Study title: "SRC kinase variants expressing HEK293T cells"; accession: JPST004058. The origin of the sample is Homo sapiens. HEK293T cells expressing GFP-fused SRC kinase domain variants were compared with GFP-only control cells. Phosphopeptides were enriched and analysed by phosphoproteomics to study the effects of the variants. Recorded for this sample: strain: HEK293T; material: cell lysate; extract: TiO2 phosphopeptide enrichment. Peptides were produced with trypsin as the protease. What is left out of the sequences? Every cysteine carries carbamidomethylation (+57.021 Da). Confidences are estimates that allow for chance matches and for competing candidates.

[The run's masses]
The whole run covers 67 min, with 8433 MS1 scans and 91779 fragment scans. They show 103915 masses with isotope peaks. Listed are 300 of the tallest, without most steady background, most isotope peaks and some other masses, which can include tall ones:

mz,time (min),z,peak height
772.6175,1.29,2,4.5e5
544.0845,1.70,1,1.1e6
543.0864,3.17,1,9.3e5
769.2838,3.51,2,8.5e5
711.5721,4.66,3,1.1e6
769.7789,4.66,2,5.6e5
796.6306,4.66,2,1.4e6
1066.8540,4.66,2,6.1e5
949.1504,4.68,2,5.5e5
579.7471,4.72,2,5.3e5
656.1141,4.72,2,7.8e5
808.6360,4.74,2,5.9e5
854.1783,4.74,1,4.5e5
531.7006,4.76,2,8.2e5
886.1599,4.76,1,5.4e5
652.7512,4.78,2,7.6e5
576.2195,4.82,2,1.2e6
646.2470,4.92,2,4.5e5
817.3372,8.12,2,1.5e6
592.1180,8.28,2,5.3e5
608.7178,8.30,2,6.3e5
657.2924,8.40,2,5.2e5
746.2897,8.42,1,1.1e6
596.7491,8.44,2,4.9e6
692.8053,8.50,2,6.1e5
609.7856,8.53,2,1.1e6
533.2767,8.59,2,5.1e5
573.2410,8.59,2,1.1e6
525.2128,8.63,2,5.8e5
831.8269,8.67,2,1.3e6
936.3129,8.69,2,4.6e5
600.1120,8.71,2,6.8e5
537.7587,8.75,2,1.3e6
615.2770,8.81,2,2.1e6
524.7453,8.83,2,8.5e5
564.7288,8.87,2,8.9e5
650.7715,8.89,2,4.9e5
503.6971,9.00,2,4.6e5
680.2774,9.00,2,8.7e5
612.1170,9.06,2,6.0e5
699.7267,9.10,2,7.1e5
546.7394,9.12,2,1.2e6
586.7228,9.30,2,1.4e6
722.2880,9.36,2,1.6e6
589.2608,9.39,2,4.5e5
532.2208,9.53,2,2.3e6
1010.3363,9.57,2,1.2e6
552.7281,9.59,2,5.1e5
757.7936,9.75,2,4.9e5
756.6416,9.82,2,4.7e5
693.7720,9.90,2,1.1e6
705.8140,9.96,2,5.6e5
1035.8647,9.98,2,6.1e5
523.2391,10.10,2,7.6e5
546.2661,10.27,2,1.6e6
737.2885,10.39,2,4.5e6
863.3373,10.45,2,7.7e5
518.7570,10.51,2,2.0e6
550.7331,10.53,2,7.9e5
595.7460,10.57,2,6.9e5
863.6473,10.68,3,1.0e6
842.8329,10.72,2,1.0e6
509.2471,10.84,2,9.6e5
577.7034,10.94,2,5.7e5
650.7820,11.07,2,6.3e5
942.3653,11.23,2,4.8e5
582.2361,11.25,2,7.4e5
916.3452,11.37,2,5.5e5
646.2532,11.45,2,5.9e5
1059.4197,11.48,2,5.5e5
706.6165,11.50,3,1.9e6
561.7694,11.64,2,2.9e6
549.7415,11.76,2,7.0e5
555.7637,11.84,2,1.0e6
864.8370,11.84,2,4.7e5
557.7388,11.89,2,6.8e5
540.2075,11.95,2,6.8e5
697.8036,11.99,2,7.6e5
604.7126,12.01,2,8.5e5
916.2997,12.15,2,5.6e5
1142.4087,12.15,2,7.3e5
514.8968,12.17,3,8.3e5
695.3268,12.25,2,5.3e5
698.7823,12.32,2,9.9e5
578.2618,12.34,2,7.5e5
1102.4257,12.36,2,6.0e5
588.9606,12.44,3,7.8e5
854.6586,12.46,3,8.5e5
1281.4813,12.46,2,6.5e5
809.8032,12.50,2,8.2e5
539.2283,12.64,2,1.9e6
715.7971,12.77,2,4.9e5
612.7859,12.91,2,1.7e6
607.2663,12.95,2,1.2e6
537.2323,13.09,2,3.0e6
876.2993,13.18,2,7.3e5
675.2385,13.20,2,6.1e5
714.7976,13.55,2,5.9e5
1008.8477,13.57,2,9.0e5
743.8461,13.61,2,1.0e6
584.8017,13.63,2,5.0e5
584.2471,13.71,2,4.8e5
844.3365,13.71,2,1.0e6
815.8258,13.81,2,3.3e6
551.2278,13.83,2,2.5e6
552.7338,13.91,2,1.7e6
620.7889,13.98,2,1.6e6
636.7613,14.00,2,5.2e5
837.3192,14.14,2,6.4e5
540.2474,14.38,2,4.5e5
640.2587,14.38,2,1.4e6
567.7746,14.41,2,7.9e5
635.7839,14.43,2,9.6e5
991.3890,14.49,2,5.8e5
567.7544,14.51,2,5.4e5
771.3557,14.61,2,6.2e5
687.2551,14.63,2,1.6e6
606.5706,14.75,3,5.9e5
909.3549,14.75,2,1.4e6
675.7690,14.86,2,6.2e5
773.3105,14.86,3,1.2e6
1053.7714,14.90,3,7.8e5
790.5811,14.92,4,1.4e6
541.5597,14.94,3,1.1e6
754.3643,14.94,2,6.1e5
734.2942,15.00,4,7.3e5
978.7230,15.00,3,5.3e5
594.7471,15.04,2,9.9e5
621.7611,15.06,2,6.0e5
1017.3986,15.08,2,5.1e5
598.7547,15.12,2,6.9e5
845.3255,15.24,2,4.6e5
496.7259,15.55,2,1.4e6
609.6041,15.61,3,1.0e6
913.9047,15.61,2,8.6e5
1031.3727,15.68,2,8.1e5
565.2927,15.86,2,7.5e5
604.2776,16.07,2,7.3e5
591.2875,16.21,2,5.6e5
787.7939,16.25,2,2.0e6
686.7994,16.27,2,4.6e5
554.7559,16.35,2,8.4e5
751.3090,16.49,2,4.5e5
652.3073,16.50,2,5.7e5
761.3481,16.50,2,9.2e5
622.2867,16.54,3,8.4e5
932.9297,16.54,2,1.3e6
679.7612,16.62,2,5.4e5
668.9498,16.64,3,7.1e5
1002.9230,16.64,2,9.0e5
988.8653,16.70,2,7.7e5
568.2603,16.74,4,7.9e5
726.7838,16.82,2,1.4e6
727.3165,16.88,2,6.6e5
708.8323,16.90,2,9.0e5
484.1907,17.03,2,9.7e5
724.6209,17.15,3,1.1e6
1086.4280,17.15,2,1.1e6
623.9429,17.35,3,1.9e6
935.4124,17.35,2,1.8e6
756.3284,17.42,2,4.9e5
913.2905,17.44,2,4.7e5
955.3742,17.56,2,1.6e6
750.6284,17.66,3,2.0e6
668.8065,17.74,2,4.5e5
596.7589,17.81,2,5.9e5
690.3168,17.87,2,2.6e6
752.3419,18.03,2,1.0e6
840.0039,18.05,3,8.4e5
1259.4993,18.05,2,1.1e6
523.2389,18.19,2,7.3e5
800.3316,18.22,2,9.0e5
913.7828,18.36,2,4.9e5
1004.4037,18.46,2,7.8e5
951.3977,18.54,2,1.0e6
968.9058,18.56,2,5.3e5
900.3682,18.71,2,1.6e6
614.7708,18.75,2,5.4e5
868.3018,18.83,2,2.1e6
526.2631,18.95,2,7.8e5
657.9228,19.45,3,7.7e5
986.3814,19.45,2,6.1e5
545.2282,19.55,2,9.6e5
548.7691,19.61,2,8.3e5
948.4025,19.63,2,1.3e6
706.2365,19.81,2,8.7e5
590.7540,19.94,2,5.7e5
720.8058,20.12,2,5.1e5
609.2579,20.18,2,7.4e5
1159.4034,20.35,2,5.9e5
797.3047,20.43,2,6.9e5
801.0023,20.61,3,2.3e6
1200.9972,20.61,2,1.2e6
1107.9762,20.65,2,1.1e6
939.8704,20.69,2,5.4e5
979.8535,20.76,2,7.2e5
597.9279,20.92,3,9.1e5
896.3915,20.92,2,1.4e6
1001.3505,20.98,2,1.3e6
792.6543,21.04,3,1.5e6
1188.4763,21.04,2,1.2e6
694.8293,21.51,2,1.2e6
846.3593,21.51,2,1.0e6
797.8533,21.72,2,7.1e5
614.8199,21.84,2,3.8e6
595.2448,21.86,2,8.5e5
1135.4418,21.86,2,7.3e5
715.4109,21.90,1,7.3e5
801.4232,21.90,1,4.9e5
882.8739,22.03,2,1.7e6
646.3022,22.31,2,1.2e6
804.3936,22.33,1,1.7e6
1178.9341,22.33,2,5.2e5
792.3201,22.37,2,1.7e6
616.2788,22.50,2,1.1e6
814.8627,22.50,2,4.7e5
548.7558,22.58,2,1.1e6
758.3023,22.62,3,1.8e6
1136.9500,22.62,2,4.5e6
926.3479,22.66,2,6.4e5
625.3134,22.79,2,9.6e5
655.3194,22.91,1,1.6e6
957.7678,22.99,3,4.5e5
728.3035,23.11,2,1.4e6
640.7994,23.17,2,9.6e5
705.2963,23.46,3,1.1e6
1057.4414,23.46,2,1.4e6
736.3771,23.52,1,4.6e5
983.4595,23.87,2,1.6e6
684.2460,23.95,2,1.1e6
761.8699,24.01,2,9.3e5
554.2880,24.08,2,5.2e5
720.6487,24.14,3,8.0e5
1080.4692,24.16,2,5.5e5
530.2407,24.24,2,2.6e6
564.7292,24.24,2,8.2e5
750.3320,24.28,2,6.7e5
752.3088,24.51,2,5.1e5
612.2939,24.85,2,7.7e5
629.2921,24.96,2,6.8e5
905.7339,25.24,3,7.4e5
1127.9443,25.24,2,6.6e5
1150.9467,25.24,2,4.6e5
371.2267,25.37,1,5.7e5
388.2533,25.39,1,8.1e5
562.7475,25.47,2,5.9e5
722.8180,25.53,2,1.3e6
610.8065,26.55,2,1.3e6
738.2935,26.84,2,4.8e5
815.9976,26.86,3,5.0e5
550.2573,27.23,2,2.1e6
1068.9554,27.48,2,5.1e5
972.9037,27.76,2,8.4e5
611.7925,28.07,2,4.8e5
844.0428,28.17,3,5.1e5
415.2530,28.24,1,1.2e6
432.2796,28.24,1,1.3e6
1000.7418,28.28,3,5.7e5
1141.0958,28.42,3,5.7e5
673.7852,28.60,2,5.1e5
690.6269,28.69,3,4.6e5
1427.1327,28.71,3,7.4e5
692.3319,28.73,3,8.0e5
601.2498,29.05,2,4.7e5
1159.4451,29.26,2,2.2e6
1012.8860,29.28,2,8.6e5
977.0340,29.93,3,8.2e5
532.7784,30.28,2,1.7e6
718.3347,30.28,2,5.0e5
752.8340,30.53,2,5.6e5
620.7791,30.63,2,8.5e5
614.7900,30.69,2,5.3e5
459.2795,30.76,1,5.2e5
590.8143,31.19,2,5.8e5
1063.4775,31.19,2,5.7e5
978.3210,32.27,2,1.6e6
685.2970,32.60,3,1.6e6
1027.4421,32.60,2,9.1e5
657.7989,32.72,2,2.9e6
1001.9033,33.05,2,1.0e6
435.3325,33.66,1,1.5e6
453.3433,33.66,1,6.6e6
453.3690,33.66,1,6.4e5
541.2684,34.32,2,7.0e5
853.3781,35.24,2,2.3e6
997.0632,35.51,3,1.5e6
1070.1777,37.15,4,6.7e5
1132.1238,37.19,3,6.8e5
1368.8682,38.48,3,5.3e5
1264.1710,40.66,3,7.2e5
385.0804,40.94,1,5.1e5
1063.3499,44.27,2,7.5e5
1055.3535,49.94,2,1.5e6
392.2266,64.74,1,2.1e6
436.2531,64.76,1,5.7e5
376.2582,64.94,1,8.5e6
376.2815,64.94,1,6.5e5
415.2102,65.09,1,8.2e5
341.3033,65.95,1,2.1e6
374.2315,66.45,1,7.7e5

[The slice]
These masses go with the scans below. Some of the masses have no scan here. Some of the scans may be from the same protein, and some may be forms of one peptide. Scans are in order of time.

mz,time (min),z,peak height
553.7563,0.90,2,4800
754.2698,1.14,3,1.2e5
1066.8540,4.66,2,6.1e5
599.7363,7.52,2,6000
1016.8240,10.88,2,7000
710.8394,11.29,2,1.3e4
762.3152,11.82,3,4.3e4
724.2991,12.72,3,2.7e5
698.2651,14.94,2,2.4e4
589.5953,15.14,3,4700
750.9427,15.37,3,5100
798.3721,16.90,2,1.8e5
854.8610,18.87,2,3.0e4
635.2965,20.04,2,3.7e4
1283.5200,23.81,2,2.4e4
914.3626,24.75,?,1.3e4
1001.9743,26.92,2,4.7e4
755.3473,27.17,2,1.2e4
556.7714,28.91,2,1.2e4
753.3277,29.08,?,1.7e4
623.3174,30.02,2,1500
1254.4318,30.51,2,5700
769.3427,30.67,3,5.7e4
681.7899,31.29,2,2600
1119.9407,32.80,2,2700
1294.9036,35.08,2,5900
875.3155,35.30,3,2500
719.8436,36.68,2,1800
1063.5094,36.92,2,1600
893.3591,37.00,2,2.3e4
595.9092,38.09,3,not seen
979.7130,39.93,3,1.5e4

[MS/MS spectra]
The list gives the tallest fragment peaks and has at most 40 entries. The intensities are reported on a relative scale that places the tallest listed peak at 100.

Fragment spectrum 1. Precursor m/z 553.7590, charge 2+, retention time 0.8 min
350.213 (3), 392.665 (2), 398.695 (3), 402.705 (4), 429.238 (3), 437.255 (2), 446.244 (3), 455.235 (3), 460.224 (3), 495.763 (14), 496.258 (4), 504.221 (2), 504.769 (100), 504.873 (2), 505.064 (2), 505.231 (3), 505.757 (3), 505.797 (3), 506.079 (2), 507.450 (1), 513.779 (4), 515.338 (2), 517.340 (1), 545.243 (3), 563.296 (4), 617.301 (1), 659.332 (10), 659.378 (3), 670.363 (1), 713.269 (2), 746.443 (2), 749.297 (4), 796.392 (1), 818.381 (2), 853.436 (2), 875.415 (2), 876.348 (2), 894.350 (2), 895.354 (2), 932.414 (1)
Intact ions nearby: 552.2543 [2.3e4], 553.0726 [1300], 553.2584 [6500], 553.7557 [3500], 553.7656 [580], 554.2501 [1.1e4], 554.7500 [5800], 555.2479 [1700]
Likeliest peptide: VLHSGS(ph)RDR
Confidence in the match: good
Alternatives: VLHS(ph)GSRDR - speculative
These differ only in where the modification sits.
Fragments explained for the first candidate:
504.769,prec-H3PO4++
659.332,y6-H3PO4
563.296,b6-H3PO4
398.695,y7-H3PO4++
446.244,y3
350.213,b3
455.235,y8-H3PO4++
545.243,prec-NH3++
504.221,y8++
437.255,b4
876.348,y7-H2O
894.350,y7
796.392,y7-H3PO4
932.414,b8

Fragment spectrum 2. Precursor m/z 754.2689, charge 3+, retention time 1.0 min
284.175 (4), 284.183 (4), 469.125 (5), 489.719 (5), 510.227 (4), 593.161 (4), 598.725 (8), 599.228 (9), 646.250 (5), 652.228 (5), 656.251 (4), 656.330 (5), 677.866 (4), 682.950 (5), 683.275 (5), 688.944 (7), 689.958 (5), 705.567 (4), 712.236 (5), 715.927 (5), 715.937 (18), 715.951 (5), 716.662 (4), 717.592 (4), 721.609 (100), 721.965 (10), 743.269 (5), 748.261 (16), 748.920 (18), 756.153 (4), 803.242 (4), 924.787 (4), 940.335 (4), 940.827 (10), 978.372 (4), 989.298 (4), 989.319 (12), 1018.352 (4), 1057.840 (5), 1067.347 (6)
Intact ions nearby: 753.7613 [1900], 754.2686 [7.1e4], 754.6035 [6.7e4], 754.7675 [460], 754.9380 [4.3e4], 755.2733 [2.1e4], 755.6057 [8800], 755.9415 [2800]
Likeliest peptide: KDDS(ph)HSAEDS(ph)EDEKEDHK
Confidence in the match: tentative
Alternatives: KDDSHS(ph)AEDS(ph)EDEKEDHK - speculative
These differ only in where the modification sits.
Fragments explained for the first candidate:
721.609,prec-H3PO4+++
748.261,prec-H2O+++
989.319,b16++
599.228,y9++ M+1
598.725,y9++
1057.840,b17++
656.330,y5
712.236,y11-NH3++
284.175,y2
940.335,b16-H3PO4++
803.242,b13++
656.251,y10++
510.227,y4-H2O

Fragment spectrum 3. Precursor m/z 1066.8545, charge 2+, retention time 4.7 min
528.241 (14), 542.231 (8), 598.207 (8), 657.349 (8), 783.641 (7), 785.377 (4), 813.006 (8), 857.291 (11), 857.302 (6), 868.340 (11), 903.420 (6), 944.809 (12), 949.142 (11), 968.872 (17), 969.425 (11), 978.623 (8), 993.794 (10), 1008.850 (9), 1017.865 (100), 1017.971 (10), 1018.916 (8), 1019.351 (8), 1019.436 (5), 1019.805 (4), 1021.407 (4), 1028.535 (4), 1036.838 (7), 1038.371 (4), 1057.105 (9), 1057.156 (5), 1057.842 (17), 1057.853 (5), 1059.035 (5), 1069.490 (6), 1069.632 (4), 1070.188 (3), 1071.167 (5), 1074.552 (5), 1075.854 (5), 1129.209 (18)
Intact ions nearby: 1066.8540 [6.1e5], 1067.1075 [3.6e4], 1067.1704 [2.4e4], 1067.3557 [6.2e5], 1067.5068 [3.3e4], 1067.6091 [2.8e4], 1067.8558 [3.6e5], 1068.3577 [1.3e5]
Likeliest peptide: DDS(ph)HSAEDS(ph)EDEKEDHK
Confidence in the match: tentative
Alternatives: DDS(ph)HS(ph)AEDSEDEKEDHK - speculative; DDSHS(ph)AEDS(ph)EDEKEDHK - speculative
These differ only in where the modification sits.
Fragments explained for the first candidate:
1017.865,prec-H3PO4++
1057.842,prec-H2O++
528.241,y4
944.809,b16-H3PO4++
868.340,y14++
993.794,b16++
785.377,y6

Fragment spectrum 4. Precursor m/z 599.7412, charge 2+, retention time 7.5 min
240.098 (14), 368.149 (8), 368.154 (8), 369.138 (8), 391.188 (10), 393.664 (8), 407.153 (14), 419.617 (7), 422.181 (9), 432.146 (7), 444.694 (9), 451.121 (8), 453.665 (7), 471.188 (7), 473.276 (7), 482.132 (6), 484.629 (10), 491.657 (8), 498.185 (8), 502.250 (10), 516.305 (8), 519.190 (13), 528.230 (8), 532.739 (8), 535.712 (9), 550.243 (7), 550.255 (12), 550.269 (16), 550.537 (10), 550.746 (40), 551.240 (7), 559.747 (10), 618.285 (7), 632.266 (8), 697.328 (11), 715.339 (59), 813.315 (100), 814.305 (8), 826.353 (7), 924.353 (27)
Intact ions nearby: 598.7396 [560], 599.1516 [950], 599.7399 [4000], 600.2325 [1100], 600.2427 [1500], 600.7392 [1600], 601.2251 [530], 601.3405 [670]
Likeliest peptide: EQQPSS(ph)ASER
Confidence in the match: tentative
Alternatives: EQQPS(ph)SASER - speculative; EQQPSSAS(ph)ER - speculative
These differ only in where the modification sits.
Fragments explained for the first candidate:
813.315,y7
715.339,y7-H3PO4
550.746,prec-H3PO4++
924.353,y8-NH3
407.153,y7++
240.098,b2-H2O
391.188,y3
368.154,b3-H2O
369.138,b3-NH3
618.285,y6-H3PO4
471.188,y8++

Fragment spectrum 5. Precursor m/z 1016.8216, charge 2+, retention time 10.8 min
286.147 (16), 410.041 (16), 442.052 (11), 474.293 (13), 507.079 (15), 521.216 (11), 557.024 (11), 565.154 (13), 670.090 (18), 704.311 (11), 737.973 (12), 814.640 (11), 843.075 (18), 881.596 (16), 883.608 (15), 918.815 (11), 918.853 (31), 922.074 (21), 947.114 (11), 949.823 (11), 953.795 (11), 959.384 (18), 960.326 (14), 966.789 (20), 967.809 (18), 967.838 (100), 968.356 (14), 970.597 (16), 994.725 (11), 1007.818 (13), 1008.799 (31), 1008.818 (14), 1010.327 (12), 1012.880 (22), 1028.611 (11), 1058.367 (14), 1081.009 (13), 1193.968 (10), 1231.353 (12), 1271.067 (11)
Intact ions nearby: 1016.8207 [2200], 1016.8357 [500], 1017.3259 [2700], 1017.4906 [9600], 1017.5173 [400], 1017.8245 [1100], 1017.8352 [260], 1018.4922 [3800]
Likeliest peptide: REHS(ph)PDS(ph)DAY(ph)NSGDDK
Confidence in the match: speculative
Alternatives: REHS(ph)PDSDAY(ph)NS(ph)GDDK - speculative; REHS(ph)PDS(ph)DAYNS(ph)GDDK - speculative
These differ only in where the modification sits.
Fragments explained for the first candidate:
967.838,prec-H3PO4++
286.147,b2
1007.818,prec-H2O++
1231.353,y10
704.311,b6-H3PO4
521.216,y5

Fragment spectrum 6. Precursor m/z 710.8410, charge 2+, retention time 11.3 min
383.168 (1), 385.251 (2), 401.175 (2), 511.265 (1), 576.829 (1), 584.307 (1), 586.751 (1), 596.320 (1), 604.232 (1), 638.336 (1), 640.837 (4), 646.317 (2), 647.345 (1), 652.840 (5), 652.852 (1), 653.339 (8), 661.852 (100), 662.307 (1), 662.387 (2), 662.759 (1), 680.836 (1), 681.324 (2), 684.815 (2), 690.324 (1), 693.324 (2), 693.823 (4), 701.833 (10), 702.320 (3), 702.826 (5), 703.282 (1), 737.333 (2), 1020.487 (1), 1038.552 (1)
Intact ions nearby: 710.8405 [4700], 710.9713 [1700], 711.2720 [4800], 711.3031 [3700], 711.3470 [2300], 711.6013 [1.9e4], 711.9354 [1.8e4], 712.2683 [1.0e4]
Likeliest peptide: ERDQRPSS(ph)PIR
Confidence in the match: fair
Alternatives: ERDQRPS(ph)SPIR - speculative
These differ only in where the modification sits.
Fragments explained for the first candidate:
661.852,prec-H3PO4++
701.833,prec-H2O++
702.320,prec-NH3++
646.317,y10++
385.251,y3
401.175,b3
383.168,b3-H2O
1020.487,y8

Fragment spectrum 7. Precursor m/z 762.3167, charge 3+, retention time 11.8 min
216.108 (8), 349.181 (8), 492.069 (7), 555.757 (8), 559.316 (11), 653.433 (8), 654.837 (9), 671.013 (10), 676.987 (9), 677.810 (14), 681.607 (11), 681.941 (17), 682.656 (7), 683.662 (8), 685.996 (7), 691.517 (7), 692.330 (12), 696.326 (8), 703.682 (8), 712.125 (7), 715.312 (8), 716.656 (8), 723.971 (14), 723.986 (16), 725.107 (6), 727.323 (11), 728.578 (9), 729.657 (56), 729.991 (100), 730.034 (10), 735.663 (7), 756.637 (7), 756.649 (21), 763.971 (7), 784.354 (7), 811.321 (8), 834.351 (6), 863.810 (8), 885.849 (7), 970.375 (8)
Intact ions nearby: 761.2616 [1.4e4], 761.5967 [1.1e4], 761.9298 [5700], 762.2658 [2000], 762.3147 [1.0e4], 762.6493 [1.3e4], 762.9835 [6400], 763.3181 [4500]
Likeliest peptide: DKPRS(ph)TS(ph)PAGQHHS(ph)PISSR
Confidence in the match: speculative
Alternatives: DKPRST(ph)S(ph)PAGQHHS(ph)PISSR - speculative
These differ only in where the modification sits.
Fragments explained for the first candidate:
729.991,prec-H3PO4+++ M+1
729.657,prec-H3PO4+++
723.971,y18+++
559.316,y5
863.810,b14++
349.181,y3
811.321,y14++
756.637,prec-NH3+++
834.351,b7-H3PO4

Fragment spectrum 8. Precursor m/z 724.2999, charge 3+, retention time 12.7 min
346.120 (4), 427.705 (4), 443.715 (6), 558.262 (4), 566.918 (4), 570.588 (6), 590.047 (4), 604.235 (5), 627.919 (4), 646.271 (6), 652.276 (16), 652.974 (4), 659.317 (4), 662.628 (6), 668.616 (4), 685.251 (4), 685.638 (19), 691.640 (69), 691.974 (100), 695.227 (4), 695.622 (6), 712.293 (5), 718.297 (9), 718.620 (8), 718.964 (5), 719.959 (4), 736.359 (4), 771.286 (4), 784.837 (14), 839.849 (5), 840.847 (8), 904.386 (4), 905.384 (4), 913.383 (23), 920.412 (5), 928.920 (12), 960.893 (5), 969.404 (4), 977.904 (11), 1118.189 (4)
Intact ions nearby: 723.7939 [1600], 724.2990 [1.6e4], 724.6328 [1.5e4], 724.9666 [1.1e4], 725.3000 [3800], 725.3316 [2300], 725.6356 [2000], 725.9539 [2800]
Likeliest peptide: SEEEQS(ph)SSSVKKDET(ph)NVK
Confidence in the match: speculative
Alternatives: SEEEQSS(ph)SSVKKDET(ph)NVK - speculative; SEEEQSSSS(ph)VKKDET(ph)NVK - speculative; SEEEQSSS(ph)SVKKDET(ph)NVK - speculative
These differ only in where the modification sits.
Fragments explained for the first candidate:
691.974,prec-H3PO4+++ M+1
691.640,prec-H3PO4+++
913.383,y15++
652.276,y5-H2O
784.837,y13++
928.920,y16-H3PO4++
977.904,y16++
718.297,prec-H2O+++
718.620,prec-NH3+++
839.849,y14-H2O++
346.120,b3
969.404,y16-NH3++
904.386,y15-H2O++

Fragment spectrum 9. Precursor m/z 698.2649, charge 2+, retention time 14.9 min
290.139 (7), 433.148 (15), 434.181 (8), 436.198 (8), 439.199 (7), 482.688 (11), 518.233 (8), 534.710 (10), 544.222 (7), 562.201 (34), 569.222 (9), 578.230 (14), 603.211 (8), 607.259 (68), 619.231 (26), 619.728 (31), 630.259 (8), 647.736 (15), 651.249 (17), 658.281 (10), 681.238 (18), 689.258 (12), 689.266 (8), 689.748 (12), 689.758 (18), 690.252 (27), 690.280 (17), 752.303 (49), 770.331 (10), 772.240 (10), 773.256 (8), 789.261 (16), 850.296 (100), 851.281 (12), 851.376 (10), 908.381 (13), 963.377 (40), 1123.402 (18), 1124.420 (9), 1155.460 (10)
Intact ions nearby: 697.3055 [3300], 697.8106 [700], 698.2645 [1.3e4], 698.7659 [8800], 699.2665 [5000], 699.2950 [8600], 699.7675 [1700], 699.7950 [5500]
Likeliest peptide: TGNCLY(ph)GNTCR
Confidence in the match: firm
Peaks accounted for:
850.296,y6
607.259,y5
963.377,y7
562.201,y8++
619.728,y9++ M+1
619.231,y9++
689.758,prec-H2O++ M+1
1123.402,y8
789.261,b6
647.736,y10++
433.148,b4
689.748,prec-NH3++
689.258,prec-H2O++
772.240,b6-NH3
436.198,y3

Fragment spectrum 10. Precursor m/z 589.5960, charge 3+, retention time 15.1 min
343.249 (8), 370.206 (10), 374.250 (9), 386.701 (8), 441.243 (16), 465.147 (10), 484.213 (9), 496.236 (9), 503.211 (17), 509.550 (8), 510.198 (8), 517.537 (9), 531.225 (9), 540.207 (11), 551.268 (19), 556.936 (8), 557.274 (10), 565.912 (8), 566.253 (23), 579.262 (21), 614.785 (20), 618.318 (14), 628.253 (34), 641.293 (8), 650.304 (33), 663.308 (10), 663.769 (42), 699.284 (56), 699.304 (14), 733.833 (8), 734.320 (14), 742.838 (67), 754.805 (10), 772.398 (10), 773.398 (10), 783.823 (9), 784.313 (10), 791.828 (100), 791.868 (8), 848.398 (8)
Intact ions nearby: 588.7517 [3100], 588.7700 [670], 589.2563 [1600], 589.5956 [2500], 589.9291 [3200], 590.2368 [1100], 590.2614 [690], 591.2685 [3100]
Likeliest peptide: ALGQAAS(ph)DNSGPEDAKR
Confidence in the match: tentative
Alternatives: ALGQAASDNS(ph)GPEDAKR - tentative
These differ only in where the modification sits.
Fragments explained for the first candidate:
791.828,y15++
742.838,y15-H3PO4++
699.284,y13++
663.769,y12++
628.253,y11++
650.304,y13-H3PO4++
579.262,y11-H3PO4++
614.785,y12-H3PO4++
441.243,b5
618.318,y5
370.206,b4
557.274,prec-H3PO4+++ M+1
772.398,y7
754.805,y14-NH3++
374.250,y3
556.936,prec-H3PO4+++
565.912,y16+++
386.701,y7++

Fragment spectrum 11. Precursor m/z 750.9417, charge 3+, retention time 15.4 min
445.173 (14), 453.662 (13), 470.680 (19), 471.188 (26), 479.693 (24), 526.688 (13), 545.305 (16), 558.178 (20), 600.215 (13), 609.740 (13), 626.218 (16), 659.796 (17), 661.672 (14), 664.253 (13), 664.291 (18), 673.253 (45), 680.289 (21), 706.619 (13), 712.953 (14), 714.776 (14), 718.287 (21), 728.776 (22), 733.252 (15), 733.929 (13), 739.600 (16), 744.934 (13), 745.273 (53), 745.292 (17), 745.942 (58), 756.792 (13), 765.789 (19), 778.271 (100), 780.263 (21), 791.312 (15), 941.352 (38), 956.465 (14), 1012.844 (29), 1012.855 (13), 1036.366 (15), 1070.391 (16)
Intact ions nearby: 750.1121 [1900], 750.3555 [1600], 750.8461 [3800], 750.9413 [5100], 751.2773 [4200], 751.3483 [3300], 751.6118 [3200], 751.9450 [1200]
Likeliest peptide: QVTRDY(ph)DEEEQGYDS(ph)EK
Confidence in the match: fair
Alternatives: QVTRDY(ph)DEEEQGY(ph)DSEK - speculative
These differ only in where the modification sits.
Fragments explained for the first candidate:
778.271,y6
745.273,prec-NH3+++
673.253,b10++
941.352,b7-NH3
479.693,b7++
728.776,b11-NH3++
718.287,prec-H3PO4+++
680.289,y6-H3PO4
558.178,y4
470.680,b7-H2O++
765.789,b12++
1070.391,b8-NH3
600.215,b9-NH3++
664.253,b10-H2O++
744.934,prec-H2O+++
756.792,b12-H2O++
453.662,y7++

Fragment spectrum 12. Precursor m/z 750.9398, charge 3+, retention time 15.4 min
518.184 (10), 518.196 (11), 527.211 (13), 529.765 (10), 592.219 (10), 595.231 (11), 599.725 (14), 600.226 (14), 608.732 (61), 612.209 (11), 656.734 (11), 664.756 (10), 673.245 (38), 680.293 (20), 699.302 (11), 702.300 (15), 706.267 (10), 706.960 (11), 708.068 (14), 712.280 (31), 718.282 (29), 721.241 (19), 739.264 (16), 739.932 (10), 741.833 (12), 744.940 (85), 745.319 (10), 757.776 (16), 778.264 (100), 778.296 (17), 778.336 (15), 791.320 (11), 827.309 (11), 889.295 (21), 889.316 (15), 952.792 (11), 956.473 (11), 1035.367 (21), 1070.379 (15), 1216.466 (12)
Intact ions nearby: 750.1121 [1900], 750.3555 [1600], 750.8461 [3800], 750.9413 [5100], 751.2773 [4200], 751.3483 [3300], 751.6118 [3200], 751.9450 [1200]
Likeliest peptide: QVTRDY(ph)DEEEQGY(ph)DSEK
Confidence in the match: fair
Alternatives: QVTRDY(ph)DEEEQGYDS(ph)EK - speculative
These differ only in where the modification sits.
Fragments explained for the first candidate:
778.264,y6
744.940,prec-H2O+++
608.732,b9++
673.245,b10++
718.282,prec-H3PO4+++
889.295,y7-NH3
1035.367,y8
721.241,y5
1070.379,b8-NH3
600.226,b9-NH3++
599.725,b9-H2O++
1216.466,b9
518.184,y8++

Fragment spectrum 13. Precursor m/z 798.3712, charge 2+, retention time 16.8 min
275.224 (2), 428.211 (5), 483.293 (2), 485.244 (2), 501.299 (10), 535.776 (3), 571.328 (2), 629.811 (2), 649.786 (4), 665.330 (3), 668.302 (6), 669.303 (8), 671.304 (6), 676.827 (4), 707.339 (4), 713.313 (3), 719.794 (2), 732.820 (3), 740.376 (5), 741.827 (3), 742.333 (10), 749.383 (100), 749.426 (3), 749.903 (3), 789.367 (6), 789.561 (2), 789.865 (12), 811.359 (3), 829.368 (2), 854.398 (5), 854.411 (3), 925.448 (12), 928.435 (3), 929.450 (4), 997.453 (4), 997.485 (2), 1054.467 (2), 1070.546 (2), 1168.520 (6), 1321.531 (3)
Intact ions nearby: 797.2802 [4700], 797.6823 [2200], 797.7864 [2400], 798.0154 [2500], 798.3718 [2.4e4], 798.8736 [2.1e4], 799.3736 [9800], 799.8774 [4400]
Likeliest peptide: LQGENEKLLS(ph)QQE
Confidence in the match: tentative
Peaks accounted for:
749.383,prec-H3PO4++
789.865,prec-NH3++
925.448,y7
789.367,prec-H2O++
671.304,b6
1168.520,y9
428.211,b4
741.827,y12++
732.820,y12-H2O++
535.776,y9-H3PO4++
1070.546,y9-H3PO4
1054.467,y8

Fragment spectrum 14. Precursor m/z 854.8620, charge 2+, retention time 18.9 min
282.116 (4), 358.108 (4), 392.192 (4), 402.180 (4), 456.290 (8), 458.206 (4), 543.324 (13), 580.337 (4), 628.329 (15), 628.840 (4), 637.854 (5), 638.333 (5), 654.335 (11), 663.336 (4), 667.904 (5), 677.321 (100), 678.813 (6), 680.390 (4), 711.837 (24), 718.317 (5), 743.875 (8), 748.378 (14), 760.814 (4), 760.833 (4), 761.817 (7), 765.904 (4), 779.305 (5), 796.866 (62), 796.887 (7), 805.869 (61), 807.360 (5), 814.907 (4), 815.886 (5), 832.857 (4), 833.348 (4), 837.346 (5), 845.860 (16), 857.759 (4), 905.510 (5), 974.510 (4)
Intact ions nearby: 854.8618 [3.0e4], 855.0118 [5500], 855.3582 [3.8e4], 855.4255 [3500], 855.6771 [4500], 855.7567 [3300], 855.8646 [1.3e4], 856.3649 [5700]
Likeliest peptide: TSS(ph)PPSS(ph)PQHSPALR
Confidence in the match: fair
Alternatives: TSS(ph)PPS(ph)SPQHSPALR - speculative
These differ only in where the modification sits.
Fragments explained for the first candidate:
677.321,y12++
805.869,prec-H3PO4++
711.837,y13-H3PO4++
845.860,prec-H2O++
628.329,y12-H3PO4++
543.324,y5
456.290,y4
905.510,y8
680.390,y6
974.510,y9-H3PO4
760.814,y13++

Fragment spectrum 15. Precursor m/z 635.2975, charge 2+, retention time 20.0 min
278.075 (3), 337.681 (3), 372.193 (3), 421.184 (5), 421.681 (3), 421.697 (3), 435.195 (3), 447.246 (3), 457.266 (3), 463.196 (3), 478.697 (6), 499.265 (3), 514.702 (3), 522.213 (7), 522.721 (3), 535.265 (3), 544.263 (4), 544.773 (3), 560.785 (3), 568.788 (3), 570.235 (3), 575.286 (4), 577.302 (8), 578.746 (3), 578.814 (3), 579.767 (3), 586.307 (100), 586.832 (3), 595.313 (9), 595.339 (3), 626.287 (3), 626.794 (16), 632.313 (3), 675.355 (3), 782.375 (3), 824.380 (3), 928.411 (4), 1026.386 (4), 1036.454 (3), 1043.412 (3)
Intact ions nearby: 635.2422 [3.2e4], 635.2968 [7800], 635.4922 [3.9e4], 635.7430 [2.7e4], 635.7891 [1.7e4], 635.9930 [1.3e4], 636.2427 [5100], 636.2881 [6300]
Likeliest peptide: LISDS(ph)VERDR
Confidence in the match: good
Peaks accounted for:
586.307,prec-H3PO4++
626.794,prec-NH3++
522.213,y8++
478.697,y7++
421.184,y6++
1026.386,y8-NH3
575.286,y4
570.235,y9-NH3++
1043.412,y8
626.287,prec-H2O++
578.746,y9++
337.681,y5++
372.193,y6-H3PO4++

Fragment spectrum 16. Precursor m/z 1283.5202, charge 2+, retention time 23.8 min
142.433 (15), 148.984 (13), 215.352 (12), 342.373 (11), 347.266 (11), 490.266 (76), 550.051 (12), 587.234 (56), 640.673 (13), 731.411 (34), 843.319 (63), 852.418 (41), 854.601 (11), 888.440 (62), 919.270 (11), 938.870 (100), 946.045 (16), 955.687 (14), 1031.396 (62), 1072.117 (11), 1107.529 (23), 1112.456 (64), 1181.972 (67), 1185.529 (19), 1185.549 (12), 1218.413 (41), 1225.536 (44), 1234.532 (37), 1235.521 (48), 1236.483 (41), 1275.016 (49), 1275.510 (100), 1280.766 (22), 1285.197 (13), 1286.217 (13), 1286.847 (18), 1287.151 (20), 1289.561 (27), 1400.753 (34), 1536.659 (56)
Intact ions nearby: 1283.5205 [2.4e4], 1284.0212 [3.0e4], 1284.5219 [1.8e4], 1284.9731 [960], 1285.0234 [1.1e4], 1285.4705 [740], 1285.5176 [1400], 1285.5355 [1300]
Likeliest peptide: AADSQNSGEGNTGAAESS(ph)FSQEVSR
Confidence in the match: tentative
Alternatives: AADSQNSGEGNTGAAES(ph)SFSQEVSR - speculative
These differ only in where the modification sits.
Fragments explained for the first candidate:
1275.510,prec-NH3++ M+1
490.266,y4
843.319,b9-NH3
1031.396,b11
587.234,b6
1275.016,prec-NH3++
852.418,y7
1234.532,prec-H3PO4++

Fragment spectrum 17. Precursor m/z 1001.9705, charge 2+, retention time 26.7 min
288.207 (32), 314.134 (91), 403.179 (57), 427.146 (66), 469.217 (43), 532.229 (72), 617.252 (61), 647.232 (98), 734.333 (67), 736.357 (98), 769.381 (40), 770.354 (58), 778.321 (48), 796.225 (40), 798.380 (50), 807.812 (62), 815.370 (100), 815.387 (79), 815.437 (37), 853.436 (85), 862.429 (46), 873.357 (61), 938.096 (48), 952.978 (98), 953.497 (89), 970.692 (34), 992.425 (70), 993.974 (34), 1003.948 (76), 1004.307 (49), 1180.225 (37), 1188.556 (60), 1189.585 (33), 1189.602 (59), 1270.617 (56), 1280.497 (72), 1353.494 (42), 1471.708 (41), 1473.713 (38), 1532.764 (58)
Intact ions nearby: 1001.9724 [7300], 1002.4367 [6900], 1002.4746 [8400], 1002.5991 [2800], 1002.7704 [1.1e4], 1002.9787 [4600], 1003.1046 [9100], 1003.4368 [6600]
Likeliest peptide: SLDSEPSVPSAAKPPS(ph)PEK
Confidence in the match: tentative
Alternatives: SLDSEPSVPS(ph)AAKPPSPEK - speculative
These differ only in where the modification sits.
Fragments explained for the first candidate:
815.370,b8
736.357,y14++
952.978,prec-H3PO4++
314.134,internal SEP
1188.556,y11
403.179,b4
1471.708,y14

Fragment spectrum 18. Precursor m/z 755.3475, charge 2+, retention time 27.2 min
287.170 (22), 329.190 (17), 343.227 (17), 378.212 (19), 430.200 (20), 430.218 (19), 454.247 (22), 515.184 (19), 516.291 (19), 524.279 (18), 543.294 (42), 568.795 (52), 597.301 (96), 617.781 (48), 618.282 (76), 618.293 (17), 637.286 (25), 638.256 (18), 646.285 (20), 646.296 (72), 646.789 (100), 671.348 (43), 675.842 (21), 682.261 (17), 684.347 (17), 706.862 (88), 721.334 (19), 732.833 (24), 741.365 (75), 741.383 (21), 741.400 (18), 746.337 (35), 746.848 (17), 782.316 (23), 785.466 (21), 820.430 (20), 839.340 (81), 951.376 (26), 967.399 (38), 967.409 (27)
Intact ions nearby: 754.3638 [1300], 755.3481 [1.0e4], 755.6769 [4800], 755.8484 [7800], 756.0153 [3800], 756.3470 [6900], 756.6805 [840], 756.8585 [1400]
Likeliest peptide: AFGPGLQGGSAGS(ph)PAR
Confidence in the match: good
Peaks accounted for:
597.301,y14-H3PO4++
839.340,y9
741.365,y9-H3PO4
646.296,y14++
568.795,y13-H3PO4++
617.781,y13++
671.348,b7
543.294,b6
967.399,y10
746.337,prec-H2O++
637.286,y14-H2O++
782.316,y8
430.200,b5
638.256,y6
684.347,y8-H3PO4

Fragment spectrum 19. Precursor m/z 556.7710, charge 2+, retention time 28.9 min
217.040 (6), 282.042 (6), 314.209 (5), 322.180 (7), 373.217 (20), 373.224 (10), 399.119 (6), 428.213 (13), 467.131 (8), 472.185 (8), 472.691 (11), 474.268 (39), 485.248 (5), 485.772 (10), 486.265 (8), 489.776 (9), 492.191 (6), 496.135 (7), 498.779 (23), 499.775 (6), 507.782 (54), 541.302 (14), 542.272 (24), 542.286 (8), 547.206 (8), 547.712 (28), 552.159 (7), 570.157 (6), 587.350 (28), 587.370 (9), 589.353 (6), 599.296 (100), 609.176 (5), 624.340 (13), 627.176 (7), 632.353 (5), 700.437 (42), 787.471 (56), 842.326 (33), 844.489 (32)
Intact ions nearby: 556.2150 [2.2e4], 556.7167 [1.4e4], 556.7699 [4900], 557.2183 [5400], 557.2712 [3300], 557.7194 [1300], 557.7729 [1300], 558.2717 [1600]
Likeliest peptide: S(ph)TGSLLTPTR
Confidence in the match: good
Alternatives: ST(ph)GSLLTPTR - speculative
These differ only in where the modification sits.
Fragments explained for the first candidate:
787.471,y7
507.782,prec-H3PO4++
700.437,y6
474.268,y4
844.489,y8
587.350,y5
373.217,y3
541.302,b6-H3PO4
428.213,b5-H3PO4
314.209,internal SLL

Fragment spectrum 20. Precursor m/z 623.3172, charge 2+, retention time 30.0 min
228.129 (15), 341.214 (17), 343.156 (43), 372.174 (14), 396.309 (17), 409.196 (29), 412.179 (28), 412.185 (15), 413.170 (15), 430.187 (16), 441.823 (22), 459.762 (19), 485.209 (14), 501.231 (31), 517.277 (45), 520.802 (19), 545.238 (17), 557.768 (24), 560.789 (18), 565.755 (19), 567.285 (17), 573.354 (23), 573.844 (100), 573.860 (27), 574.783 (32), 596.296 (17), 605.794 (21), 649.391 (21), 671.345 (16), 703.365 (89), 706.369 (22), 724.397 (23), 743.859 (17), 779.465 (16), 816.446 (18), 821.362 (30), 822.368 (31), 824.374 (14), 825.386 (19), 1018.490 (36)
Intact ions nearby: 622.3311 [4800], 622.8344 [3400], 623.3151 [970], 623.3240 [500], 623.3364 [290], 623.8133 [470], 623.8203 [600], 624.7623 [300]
Likeliest peptide: LNDSIAEELNK
Confidence in the match: good
Peaks accounted for:
343.156,b3
1018.490,y9
501.231,y9-NH3++
412.179,b4-H2O
557.768,y10-H2O++
596.296,b6-H2O
430.187,b4
228.129,b2
372.174,internal EEL

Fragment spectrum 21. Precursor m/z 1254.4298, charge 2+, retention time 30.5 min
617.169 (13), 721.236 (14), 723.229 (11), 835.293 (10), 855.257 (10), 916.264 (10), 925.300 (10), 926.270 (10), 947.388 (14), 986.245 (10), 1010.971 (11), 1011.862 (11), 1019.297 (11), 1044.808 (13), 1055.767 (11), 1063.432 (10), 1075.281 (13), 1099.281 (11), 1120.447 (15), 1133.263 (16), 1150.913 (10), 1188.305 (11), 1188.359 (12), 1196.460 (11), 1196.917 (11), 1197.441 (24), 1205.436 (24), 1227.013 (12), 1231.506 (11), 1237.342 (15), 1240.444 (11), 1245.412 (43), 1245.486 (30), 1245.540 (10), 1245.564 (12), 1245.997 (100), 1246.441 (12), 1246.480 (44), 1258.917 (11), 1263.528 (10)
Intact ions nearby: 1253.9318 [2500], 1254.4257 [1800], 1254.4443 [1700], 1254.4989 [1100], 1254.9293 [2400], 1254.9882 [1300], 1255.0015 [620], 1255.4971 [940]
Likeliest peptide: MESEGGADDS(ph)AEEGDLLDDDDNE
Confidence in the match: tentative
Alternatives: MES(ph)EGGADDSAEEGDLLDDDDNE - speculative
These differ only in where the modification sits.
Fragments explained for the first candidate:
1245.412,prec-H2O++
1205.436,prec-H3PO4++
1120.447,y10
835.293,y7

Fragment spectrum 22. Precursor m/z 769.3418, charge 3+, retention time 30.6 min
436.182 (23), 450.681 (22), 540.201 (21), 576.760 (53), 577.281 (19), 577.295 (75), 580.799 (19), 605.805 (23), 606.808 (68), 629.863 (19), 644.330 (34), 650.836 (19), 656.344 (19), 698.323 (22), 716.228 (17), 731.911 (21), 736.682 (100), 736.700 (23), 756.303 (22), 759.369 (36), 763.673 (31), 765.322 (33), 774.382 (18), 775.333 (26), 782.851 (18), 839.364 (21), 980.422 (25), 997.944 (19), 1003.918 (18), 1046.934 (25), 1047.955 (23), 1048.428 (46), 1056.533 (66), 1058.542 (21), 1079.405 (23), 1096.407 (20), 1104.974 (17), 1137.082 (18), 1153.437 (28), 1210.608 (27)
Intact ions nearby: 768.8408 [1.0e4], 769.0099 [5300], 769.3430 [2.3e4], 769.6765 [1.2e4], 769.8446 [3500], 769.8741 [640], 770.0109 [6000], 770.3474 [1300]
Likeliest peptide: (pyro)-QLS(ph)HDHESVGPPSLDAQPNSK
Confidence in the match: tentative
Alternatives: (pyro)-QLSHDHES(ph)VGPPSLDAQPNSK - speculative
These differ only in where the modification sits.
Fragments explained for the first candidate:
736.682,prec-H3PO4+++
577.295,y11++
1056.533,y10
576.760,b11-H3PO4++
759.369,y7
644.330,y6
765.322,b14-H2O++
763.673,prec-NH3+++
1153.437,b10
1210.608,y12
605.805,y12++
540.201,b9-NH3++
1096.407,b9
782.851,b15-H3PO4++

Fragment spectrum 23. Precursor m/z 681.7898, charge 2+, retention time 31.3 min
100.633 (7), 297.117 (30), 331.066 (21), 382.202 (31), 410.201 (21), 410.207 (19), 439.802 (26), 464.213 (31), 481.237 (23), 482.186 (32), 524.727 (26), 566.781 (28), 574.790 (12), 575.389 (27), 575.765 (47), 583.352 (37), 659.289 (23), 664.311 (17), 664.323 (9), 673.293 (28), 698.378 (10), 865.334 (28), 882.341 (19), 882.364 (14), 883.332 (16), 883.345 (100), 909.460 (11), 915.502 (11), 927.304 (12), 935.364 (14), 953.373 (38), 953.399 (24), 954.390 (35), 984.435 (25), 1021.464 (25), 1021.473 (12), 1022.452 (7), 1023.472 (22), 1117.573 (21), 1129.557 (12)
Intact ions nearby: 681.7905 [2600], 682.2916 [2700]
Likeliest peptide: (pyro)-QQGLASY(ph)DYVR
Confidence in the match: tentative
Alternatives: (pyro)-QQGLASYDY(ph)VR - tentative
These differ only in where the modification sits.
Fragments explained for the first candidate:
953.373,y7
464.213,b5-NH3
297.117,b3
524.727,y8-H2O++
481.237,b5
410.201,b4
882.341,y6
935.364,y7-H2O

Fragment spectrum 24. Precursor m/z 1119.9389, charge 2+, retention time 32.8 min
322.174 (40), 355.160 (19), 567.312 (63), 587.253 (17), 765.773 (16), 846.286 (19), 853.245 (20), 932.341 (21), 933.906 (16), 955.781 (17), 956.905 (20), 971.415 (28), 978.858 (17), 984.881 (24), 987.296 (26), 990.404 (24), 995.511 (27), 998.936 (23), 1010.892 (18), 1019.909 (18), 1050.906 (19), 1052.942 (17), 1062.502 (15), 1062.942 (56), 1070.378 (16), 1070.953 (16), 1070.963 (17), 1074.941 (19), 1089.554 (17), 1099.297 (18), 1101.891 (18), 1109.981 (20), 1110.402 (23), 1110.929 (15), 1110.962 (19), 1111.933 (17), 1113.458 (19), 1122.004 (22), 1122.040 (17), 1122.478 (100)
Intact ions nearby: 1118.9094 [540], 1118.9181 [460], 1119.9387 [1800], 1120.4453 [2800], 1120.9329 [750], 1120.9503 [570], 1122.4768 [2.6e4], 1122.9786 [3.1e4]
Likeliest peptide: EAATSS(ph)DDEEEDDVVFVSSK
Confidence in the match: speculative
Alternatives: EAATS(ph)SDDEEEDDVVFVSSK - speculative; EAAT(ph)SSDDEEEDDVVFVSSK - speculative
These differ only in where the modification sits.
Fragments explained for the first candidate:
567.312,y5
995.511,y9
355.160,b4-H2O
1019.909,y18++
1010.892,y18-H2O++
1070.953,prec-H3PO4++
1110.929,prec-H2O++

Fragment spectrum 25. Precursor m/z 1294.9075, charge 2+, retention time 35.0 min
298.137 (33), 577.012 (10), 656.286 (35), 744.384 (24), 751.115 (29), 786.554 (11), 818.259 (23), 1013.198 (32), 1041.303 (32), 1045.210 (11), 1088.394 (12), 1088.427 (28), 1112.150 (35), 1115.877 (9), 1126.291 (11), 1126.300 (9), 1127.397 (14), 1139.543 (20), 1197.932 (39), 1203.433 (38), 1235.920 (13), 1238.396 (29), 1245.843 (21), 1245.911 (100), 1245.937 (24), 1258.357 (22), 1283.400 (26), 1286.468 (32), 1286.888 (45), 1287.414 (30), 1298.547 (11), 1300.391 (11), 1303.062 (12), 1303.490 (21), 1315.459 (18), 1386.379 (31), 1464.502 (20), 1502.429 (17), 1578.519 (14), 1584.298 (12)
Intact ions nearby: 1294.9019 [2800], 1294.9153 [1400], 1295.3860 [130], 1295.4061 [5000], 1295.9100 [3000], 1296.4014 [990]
Likeliest peptide: DS(ph)GS(ph)DEDFLMEDDDDSDYGSSK
Confidence in the match: good
Peaks accounted for:
1245.911,prec-H3PO4++
1203.433,y11
656.286,y6
1013.198,b8
1386.379,b11
751.115,b6
1315.459,y12-NH3
1088.394,y10
1126.300,b9

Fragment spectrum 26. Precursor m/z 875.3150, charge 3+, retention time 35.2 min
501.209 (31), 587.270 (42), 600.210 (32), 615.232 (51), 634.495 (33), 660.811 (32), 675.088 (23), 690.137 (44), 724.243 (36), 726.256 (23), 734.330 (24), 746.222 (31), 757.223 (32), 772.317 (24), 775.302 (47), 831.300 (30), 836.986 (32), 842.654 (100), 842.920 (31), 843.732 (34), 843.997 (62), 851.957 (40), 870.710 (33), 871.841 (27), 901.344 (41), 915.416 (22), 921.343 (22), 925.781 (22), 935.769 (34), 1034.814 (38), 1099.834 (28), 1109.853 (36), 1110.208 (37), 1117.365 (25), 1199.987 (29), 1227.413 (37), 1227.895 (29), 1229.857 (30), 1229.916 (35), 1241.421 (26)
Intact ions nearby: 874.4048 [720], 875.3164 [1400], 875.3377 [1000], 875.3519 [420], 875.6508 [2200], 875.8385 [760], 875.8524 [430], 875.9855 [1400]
Likeliest peptide: AVSGYQSHDDSSDNS(ph)ECS(ph)FPFK
Confidence in the match: speculative
Alternatives: AVSGYQSHDDSS(ph)DNSECS(ph)FPFK - speculative
These differ only in where the modification sits.
Fragments explained for the first candidate:
842.654,prec-H3PO4+++
1034.814,b18-H2O++
1227.413,y20++
1117.365,b19++

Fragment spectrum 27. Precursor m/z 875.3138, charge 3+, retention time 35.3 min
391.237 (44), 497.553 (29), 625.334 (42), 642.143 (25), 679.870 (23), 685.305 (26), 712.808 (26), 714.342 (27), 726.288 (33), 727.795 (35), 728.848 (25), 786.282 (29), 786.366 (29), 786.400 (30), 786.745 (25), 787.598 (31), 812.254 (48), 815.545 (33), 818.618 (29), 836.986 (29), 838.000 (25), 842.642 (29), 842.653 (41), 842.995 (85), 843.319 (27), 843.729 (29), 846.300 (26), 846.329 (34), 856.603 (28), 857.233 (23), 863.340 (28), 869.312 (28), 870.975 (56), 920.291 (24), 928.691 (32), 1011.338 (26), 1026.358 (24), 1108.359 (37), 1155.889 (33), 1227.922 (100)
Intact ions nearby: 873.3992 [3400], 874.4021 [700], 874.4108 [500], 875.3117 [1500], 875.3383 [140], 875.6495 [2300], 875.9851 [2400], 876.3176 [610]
Likeliest peptide: AVSGYQS(ph)HDDSSDNS(ph)ECSFPFK
Confidence in the match: speculative
Alternatives: AVS(ph)GYQSHDDSSDNS(ph)ECSFPFK - speculative; AVSGYQSHDDS(ph)SDNS(ph)ECSFPFK - speculative; AVSGY(ph)QSHDDSSDNS(ph)ECSFPFK - speculative
These differ only in where the modification sits.
Fragments explained for the first candidate:
842.995,prec-H3PO4+++ M+1
391.237,y3
625.334,y5
842.653,prec-H3PO4+++
1108.359,b19-H2O++
818.618,y20+++
869.312,prec-H2O+++
920.291,b16++

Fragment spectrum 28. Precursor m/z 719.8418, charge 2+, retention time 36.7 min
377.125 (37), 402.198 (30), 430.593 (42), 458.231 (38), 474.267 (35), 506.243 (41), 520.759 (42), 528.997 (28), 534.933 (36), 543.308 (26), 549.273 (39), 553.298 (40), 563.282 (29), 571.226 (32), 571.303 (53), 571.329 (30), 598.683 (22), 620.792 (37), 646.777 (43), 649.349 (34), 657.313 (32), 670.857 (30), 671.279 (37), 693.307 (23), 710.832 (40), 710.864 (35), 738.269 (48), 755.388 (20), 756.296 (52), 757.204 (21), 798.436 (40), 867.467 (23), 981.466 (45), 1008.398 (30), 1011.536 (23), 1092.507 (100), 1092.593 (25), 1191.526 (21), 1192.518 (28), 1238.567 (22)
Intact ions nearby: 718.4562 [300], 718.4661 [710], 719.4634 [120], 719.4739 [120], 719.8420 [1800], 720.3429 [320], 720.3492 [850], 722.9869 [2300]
Likeliest peptide: SLEQLLNS(ph)PETK
Confidence in the match: good
Alternatives: SLEQLLNSPET(ph)K - speculative
These differ only in where the modification sits.
Fragments explained for the first candidate:
1092.507,y9-NH3
571.303,b5
738.269,y6-NH3
981.466,y8
553.298,b5-H2O
710.832,prec-H2O++
798.436,b7
657.313,y6-H3PO4
670.857,prec-H3PO4++
1238.567,y10
1191.526,b10

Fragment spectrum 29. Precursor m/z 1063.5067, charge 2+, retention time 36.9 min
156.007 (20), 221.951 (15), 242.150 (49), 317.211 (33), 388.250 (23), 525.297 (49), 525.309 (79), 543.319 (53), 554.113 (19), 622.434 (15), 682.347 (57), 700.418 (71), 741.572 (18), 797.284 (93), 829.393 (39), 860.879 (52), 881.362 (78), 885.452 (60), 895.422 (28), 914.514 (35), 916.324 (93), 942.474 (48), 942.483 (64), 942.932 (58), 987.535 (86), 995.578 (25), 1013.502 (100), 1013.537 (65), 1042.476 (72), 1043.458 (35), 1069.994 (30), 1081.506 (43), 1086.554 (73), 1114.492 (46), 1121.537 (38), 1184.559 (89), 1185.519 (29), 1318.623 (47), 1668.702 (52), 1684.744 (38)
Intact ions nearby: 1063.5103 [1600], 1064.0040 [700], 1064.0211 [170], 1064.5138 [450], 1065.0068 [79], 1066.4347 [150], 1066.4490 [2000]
Likeliest peptide: GAILSEEELAAM(ox)SPT(ph)AAAVAK
Confidence in the match: tentative
Alternatives: GAILSEEELAAM(ox)S(ph)PTAAAVAK - tentative
These differ only in where the modification sits.
Fragments explained for the first candidate:
1013.502,b10
1184.559,y12
1086.554,y12-H3PO4
1042.476,y10
942.932,y18++
682.347,b7-H2O
242.150,b3
942.474,b9
1318.623,b13
829.393,b8
1684.744,y16
895.422,y9
388.250,y4

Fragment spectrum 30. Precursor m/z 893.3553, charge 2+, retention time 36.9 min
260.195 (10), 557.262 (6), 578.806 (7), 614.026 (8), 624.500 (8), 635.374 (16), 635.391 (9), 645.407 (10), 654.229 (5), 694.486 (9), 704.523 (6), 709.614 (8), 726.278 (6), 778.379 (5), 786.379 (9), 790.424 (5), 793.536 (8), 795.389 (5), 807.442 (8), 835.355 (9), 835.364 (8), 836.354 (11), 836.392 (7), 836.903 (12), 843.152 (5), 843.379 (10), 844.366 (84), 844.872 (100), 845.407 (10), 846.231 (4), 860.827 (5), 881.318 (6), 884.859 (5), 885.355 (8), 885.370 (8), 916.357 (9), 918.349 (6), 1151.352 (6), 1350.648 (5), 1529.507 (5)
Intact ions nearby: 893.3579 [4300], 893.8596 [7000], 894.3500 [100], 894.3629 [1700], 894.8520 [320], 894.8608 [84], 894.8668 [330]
Likeliest peptide: RNS(ph)SEAS(ph)SGDFLDLK
Confidence in the match: speculative
Alternatives: RNS(ph)SEASS(ph)GDFLDLK - speculative; RNSS(ph)EAS(ph)SGDFLDLK - speculative; RNSS(ph)EASS(ph)GDFLDLK - speculative
These differ only in where the modification sits.
Fragments explained for the first candidate:
844.872,prec-H3PO4++ M+1
844.366,prec-H3PO4++
635.374,y5
260.195,y2
885.355,prec-NH3++ M+1
1151.352,b10
881.318,b8-H3PO4
884.859,prec-NH3++
654.229,b5

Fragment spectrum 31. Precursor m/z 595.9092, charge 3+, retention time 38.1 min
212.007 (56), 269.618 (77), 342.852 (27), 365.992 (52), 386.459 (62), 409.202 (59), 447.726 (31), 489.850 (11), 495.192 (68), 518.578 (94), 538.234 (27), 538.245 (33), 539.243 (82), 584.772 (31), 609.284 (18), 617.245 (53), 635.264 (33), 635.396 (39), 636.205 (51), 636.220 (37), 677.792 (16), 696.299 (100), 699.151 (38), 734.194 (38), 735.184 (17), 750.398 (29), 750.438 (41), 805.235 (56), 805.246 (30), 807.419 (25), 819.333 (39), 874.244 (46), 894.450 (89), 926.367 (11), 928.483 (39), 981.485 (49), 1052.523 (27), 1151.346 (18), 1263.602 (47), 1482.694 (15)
Likeliest peptide: RNS(ph)S(ph)EASSGDFLDLK
Confidence in the match: good
Peaks accounted for:
894.450,y8
805.235,b6
981.485,y9
874.244,b7-H2O
734.194,b5
636.220,b5-H3PO4
447.726,y8++
750.398,y6
1052.523,y10
807.419,y7
1151.346,b10

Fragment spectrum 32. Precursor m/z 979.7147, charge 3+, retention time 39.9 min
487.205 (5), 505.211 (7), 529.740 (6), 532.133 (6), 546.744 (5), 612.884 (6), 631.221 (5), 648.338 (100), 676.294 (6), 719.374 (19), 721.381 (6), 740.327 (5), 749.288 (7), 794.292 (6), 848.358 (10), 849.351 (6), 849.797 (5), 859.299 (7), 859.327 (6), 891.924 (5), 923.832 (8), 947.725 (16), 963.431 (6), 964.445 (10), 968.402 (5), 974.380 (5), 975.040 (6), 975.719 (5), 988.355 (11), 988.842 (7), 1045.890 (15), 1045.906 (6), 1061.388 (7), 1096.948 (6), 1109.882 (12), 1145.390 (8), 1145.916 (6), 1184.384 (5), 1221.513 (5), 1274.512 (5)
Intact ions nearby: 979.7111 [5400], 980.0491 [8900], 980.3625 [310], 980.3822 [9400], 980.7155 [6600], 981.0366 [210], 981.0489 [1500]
Likeliest peptide: EMLMEDVGS(ph)EEEQEEEDEAPFQEK
Confidence in the match: good
Peaks accounted for:
648.338,y5
719.374,y6
848.358,b7
505.211,b4
749.288,b6
963.431,y8
1221.513,y10
974.380,b9-H3PO4
546.744,y9++
487.205,b4-H2O

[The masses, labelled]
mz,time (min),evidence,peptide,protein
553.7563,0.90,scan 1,VLHSGS(ph)RDR (site uncertain),ZC3H13
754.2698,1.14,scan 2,KDDS(ph)HSAEDS(ph)EDEKEDHK (site uncertain),NUCKS1
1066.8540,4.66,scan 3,DDS(ph)HSAEDS(ph)EDEKEDHK (site uncertain),NUCKS1
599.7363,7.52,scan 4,EQQPSS(ph)ASER (site uncertain),TPR
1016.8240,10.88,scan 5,REHS(ph)PDS(ph)DAY(ph)NSGDDK (only a guess),"ZC3H13, if the peptide is right"
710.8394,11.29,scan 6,ERDQRPSS(ph)PIR (site uncertain),ZC3H13
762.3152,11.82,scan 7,DKPRS(ph)TS(ph)PAGQHHS(ph)PISSR (only a guess),"ZC3H13, if the peptide is right"
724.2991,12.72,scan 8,SEEEQS(ph)SSSVKKDET(ph)NVK (only a guess),"HNRNPC, if the peptide is right"
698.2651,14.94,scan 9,TGNCLY(ph)GNTCR,ZC3H13
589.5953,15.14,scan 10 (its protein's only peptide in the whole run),ALGQAAS(ph)DNSGPEDAKR (site uncertain),NOMO1 (or a close relative) (rests on one peptide)
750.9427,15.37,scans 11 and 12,QVTRDY(ph)DEEEQGYDS(ph)EK (site uncertain),SRSF11
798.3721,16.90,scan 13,LQGENEKLLS(ph)QQE (only a guess),"GCC2, if the peptide is right"
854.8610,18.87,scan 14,TSS(ph)PPSS(ph)PQHSPALR (site uncertain),PRDM2
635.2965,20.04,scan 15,LISDS(ph)VERDR,ZC3H13
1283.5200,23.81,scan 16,AADSQNSGEGNTGAAESS(ph)FSQEVSR (only a guess),"TPR, if the peptide is right"
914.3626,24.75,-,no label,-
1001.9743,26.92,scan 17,SLDSEPSVPSAAKPPS(ph)PEK (uncertain),"POGZ, if the peptide is right"
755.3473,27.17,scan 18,AFGPGLQGGSAGS(ph)PAR,FLNA
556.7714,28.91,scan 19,S(ph)TGSLLTPTR (site uncertain),ARHGAP21
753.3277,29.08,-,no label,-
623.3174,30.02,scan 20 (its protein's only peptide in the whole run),LNDSIAEELNK,POLR3H (rests on one peptide)
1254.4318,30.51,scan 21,MESEGGADDS(ph)AEEGDLLDDDDNE (only a guess),"HNRNPC, if the peptide is right"
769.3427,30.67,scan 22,(pyro)-QLS(ph)HDHESVGPPSLDAQPNSK (site uncertain),ARHGAP21
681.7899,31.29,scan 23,(pyro)-QQGLASY(ph)DYVR (site uncertain),PLEC
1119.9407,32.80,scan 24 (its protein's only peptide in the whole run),EAATSS(ph)DDEEEDDVVFVSSK (only a guess),"TTF2, if the peptide is right (rests on one peptide)"
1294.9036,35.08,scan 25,DS(ph)GS(ph)DEDFLMEDDDDSDYGSSK,NUCKS1
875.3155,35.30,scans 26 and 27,AVSGYQSHDDSSDNS(ph)ECS(ph)FPFK (only a guess),"ZMYM2, if the peptide is right"
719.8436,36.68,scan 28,SLEQLLNS(ph)PETK (site uncertain),GCC2
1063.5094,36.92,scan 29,GAILSEEELAAM(ox)SPT(ph)AAAVAK (site uncertain),TPR
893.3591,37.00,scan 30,RNS(ph)SEAS(ph)SGDFLDLK (only a guess),"JPT1, if the peptide is right"
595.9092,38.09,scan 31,RNS(ph)S(ph)EASSGDFLDLK,JPT1
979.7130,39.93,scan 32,EMLMEDVGS(ph)EEEQEEEDEAPFQEK,NUCKS1

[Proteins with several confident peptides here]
- Scans 1, 6, 9 and 15: 4 peptides of Zinc finger CCCH domain-containing protein 13 (ZC3H13, Q5T200). These scans cover residues 48-58, 636-646, 1227-1235 and 1362-1371 of its 1668 residues. Scans 5 and 7 may belong here too.
- Scans 2, 3, 25 and 32: 4 peptides of Nuclear ubiquitous casein and cyclin-dependent kinase substrate 1 (NUCKS1, Q9H1E3). These scans cover residues 70-87 and 105-150 of its 243 residues.
- Scans 4 and 29: 2 peptides of Nucleoprotein TPR (TPR, P12270). These scans cover residues 367-387 and 2056-2065 of its 2363 residues. Scan 16 may belong here too.
- Scans 19 and 22: 2 peptides of Rho GTPase-activating protein 21 (ARHGAP21, Q5T5U3). These scans cover residues 855-875 and 1742-1751 of its 1958 residues.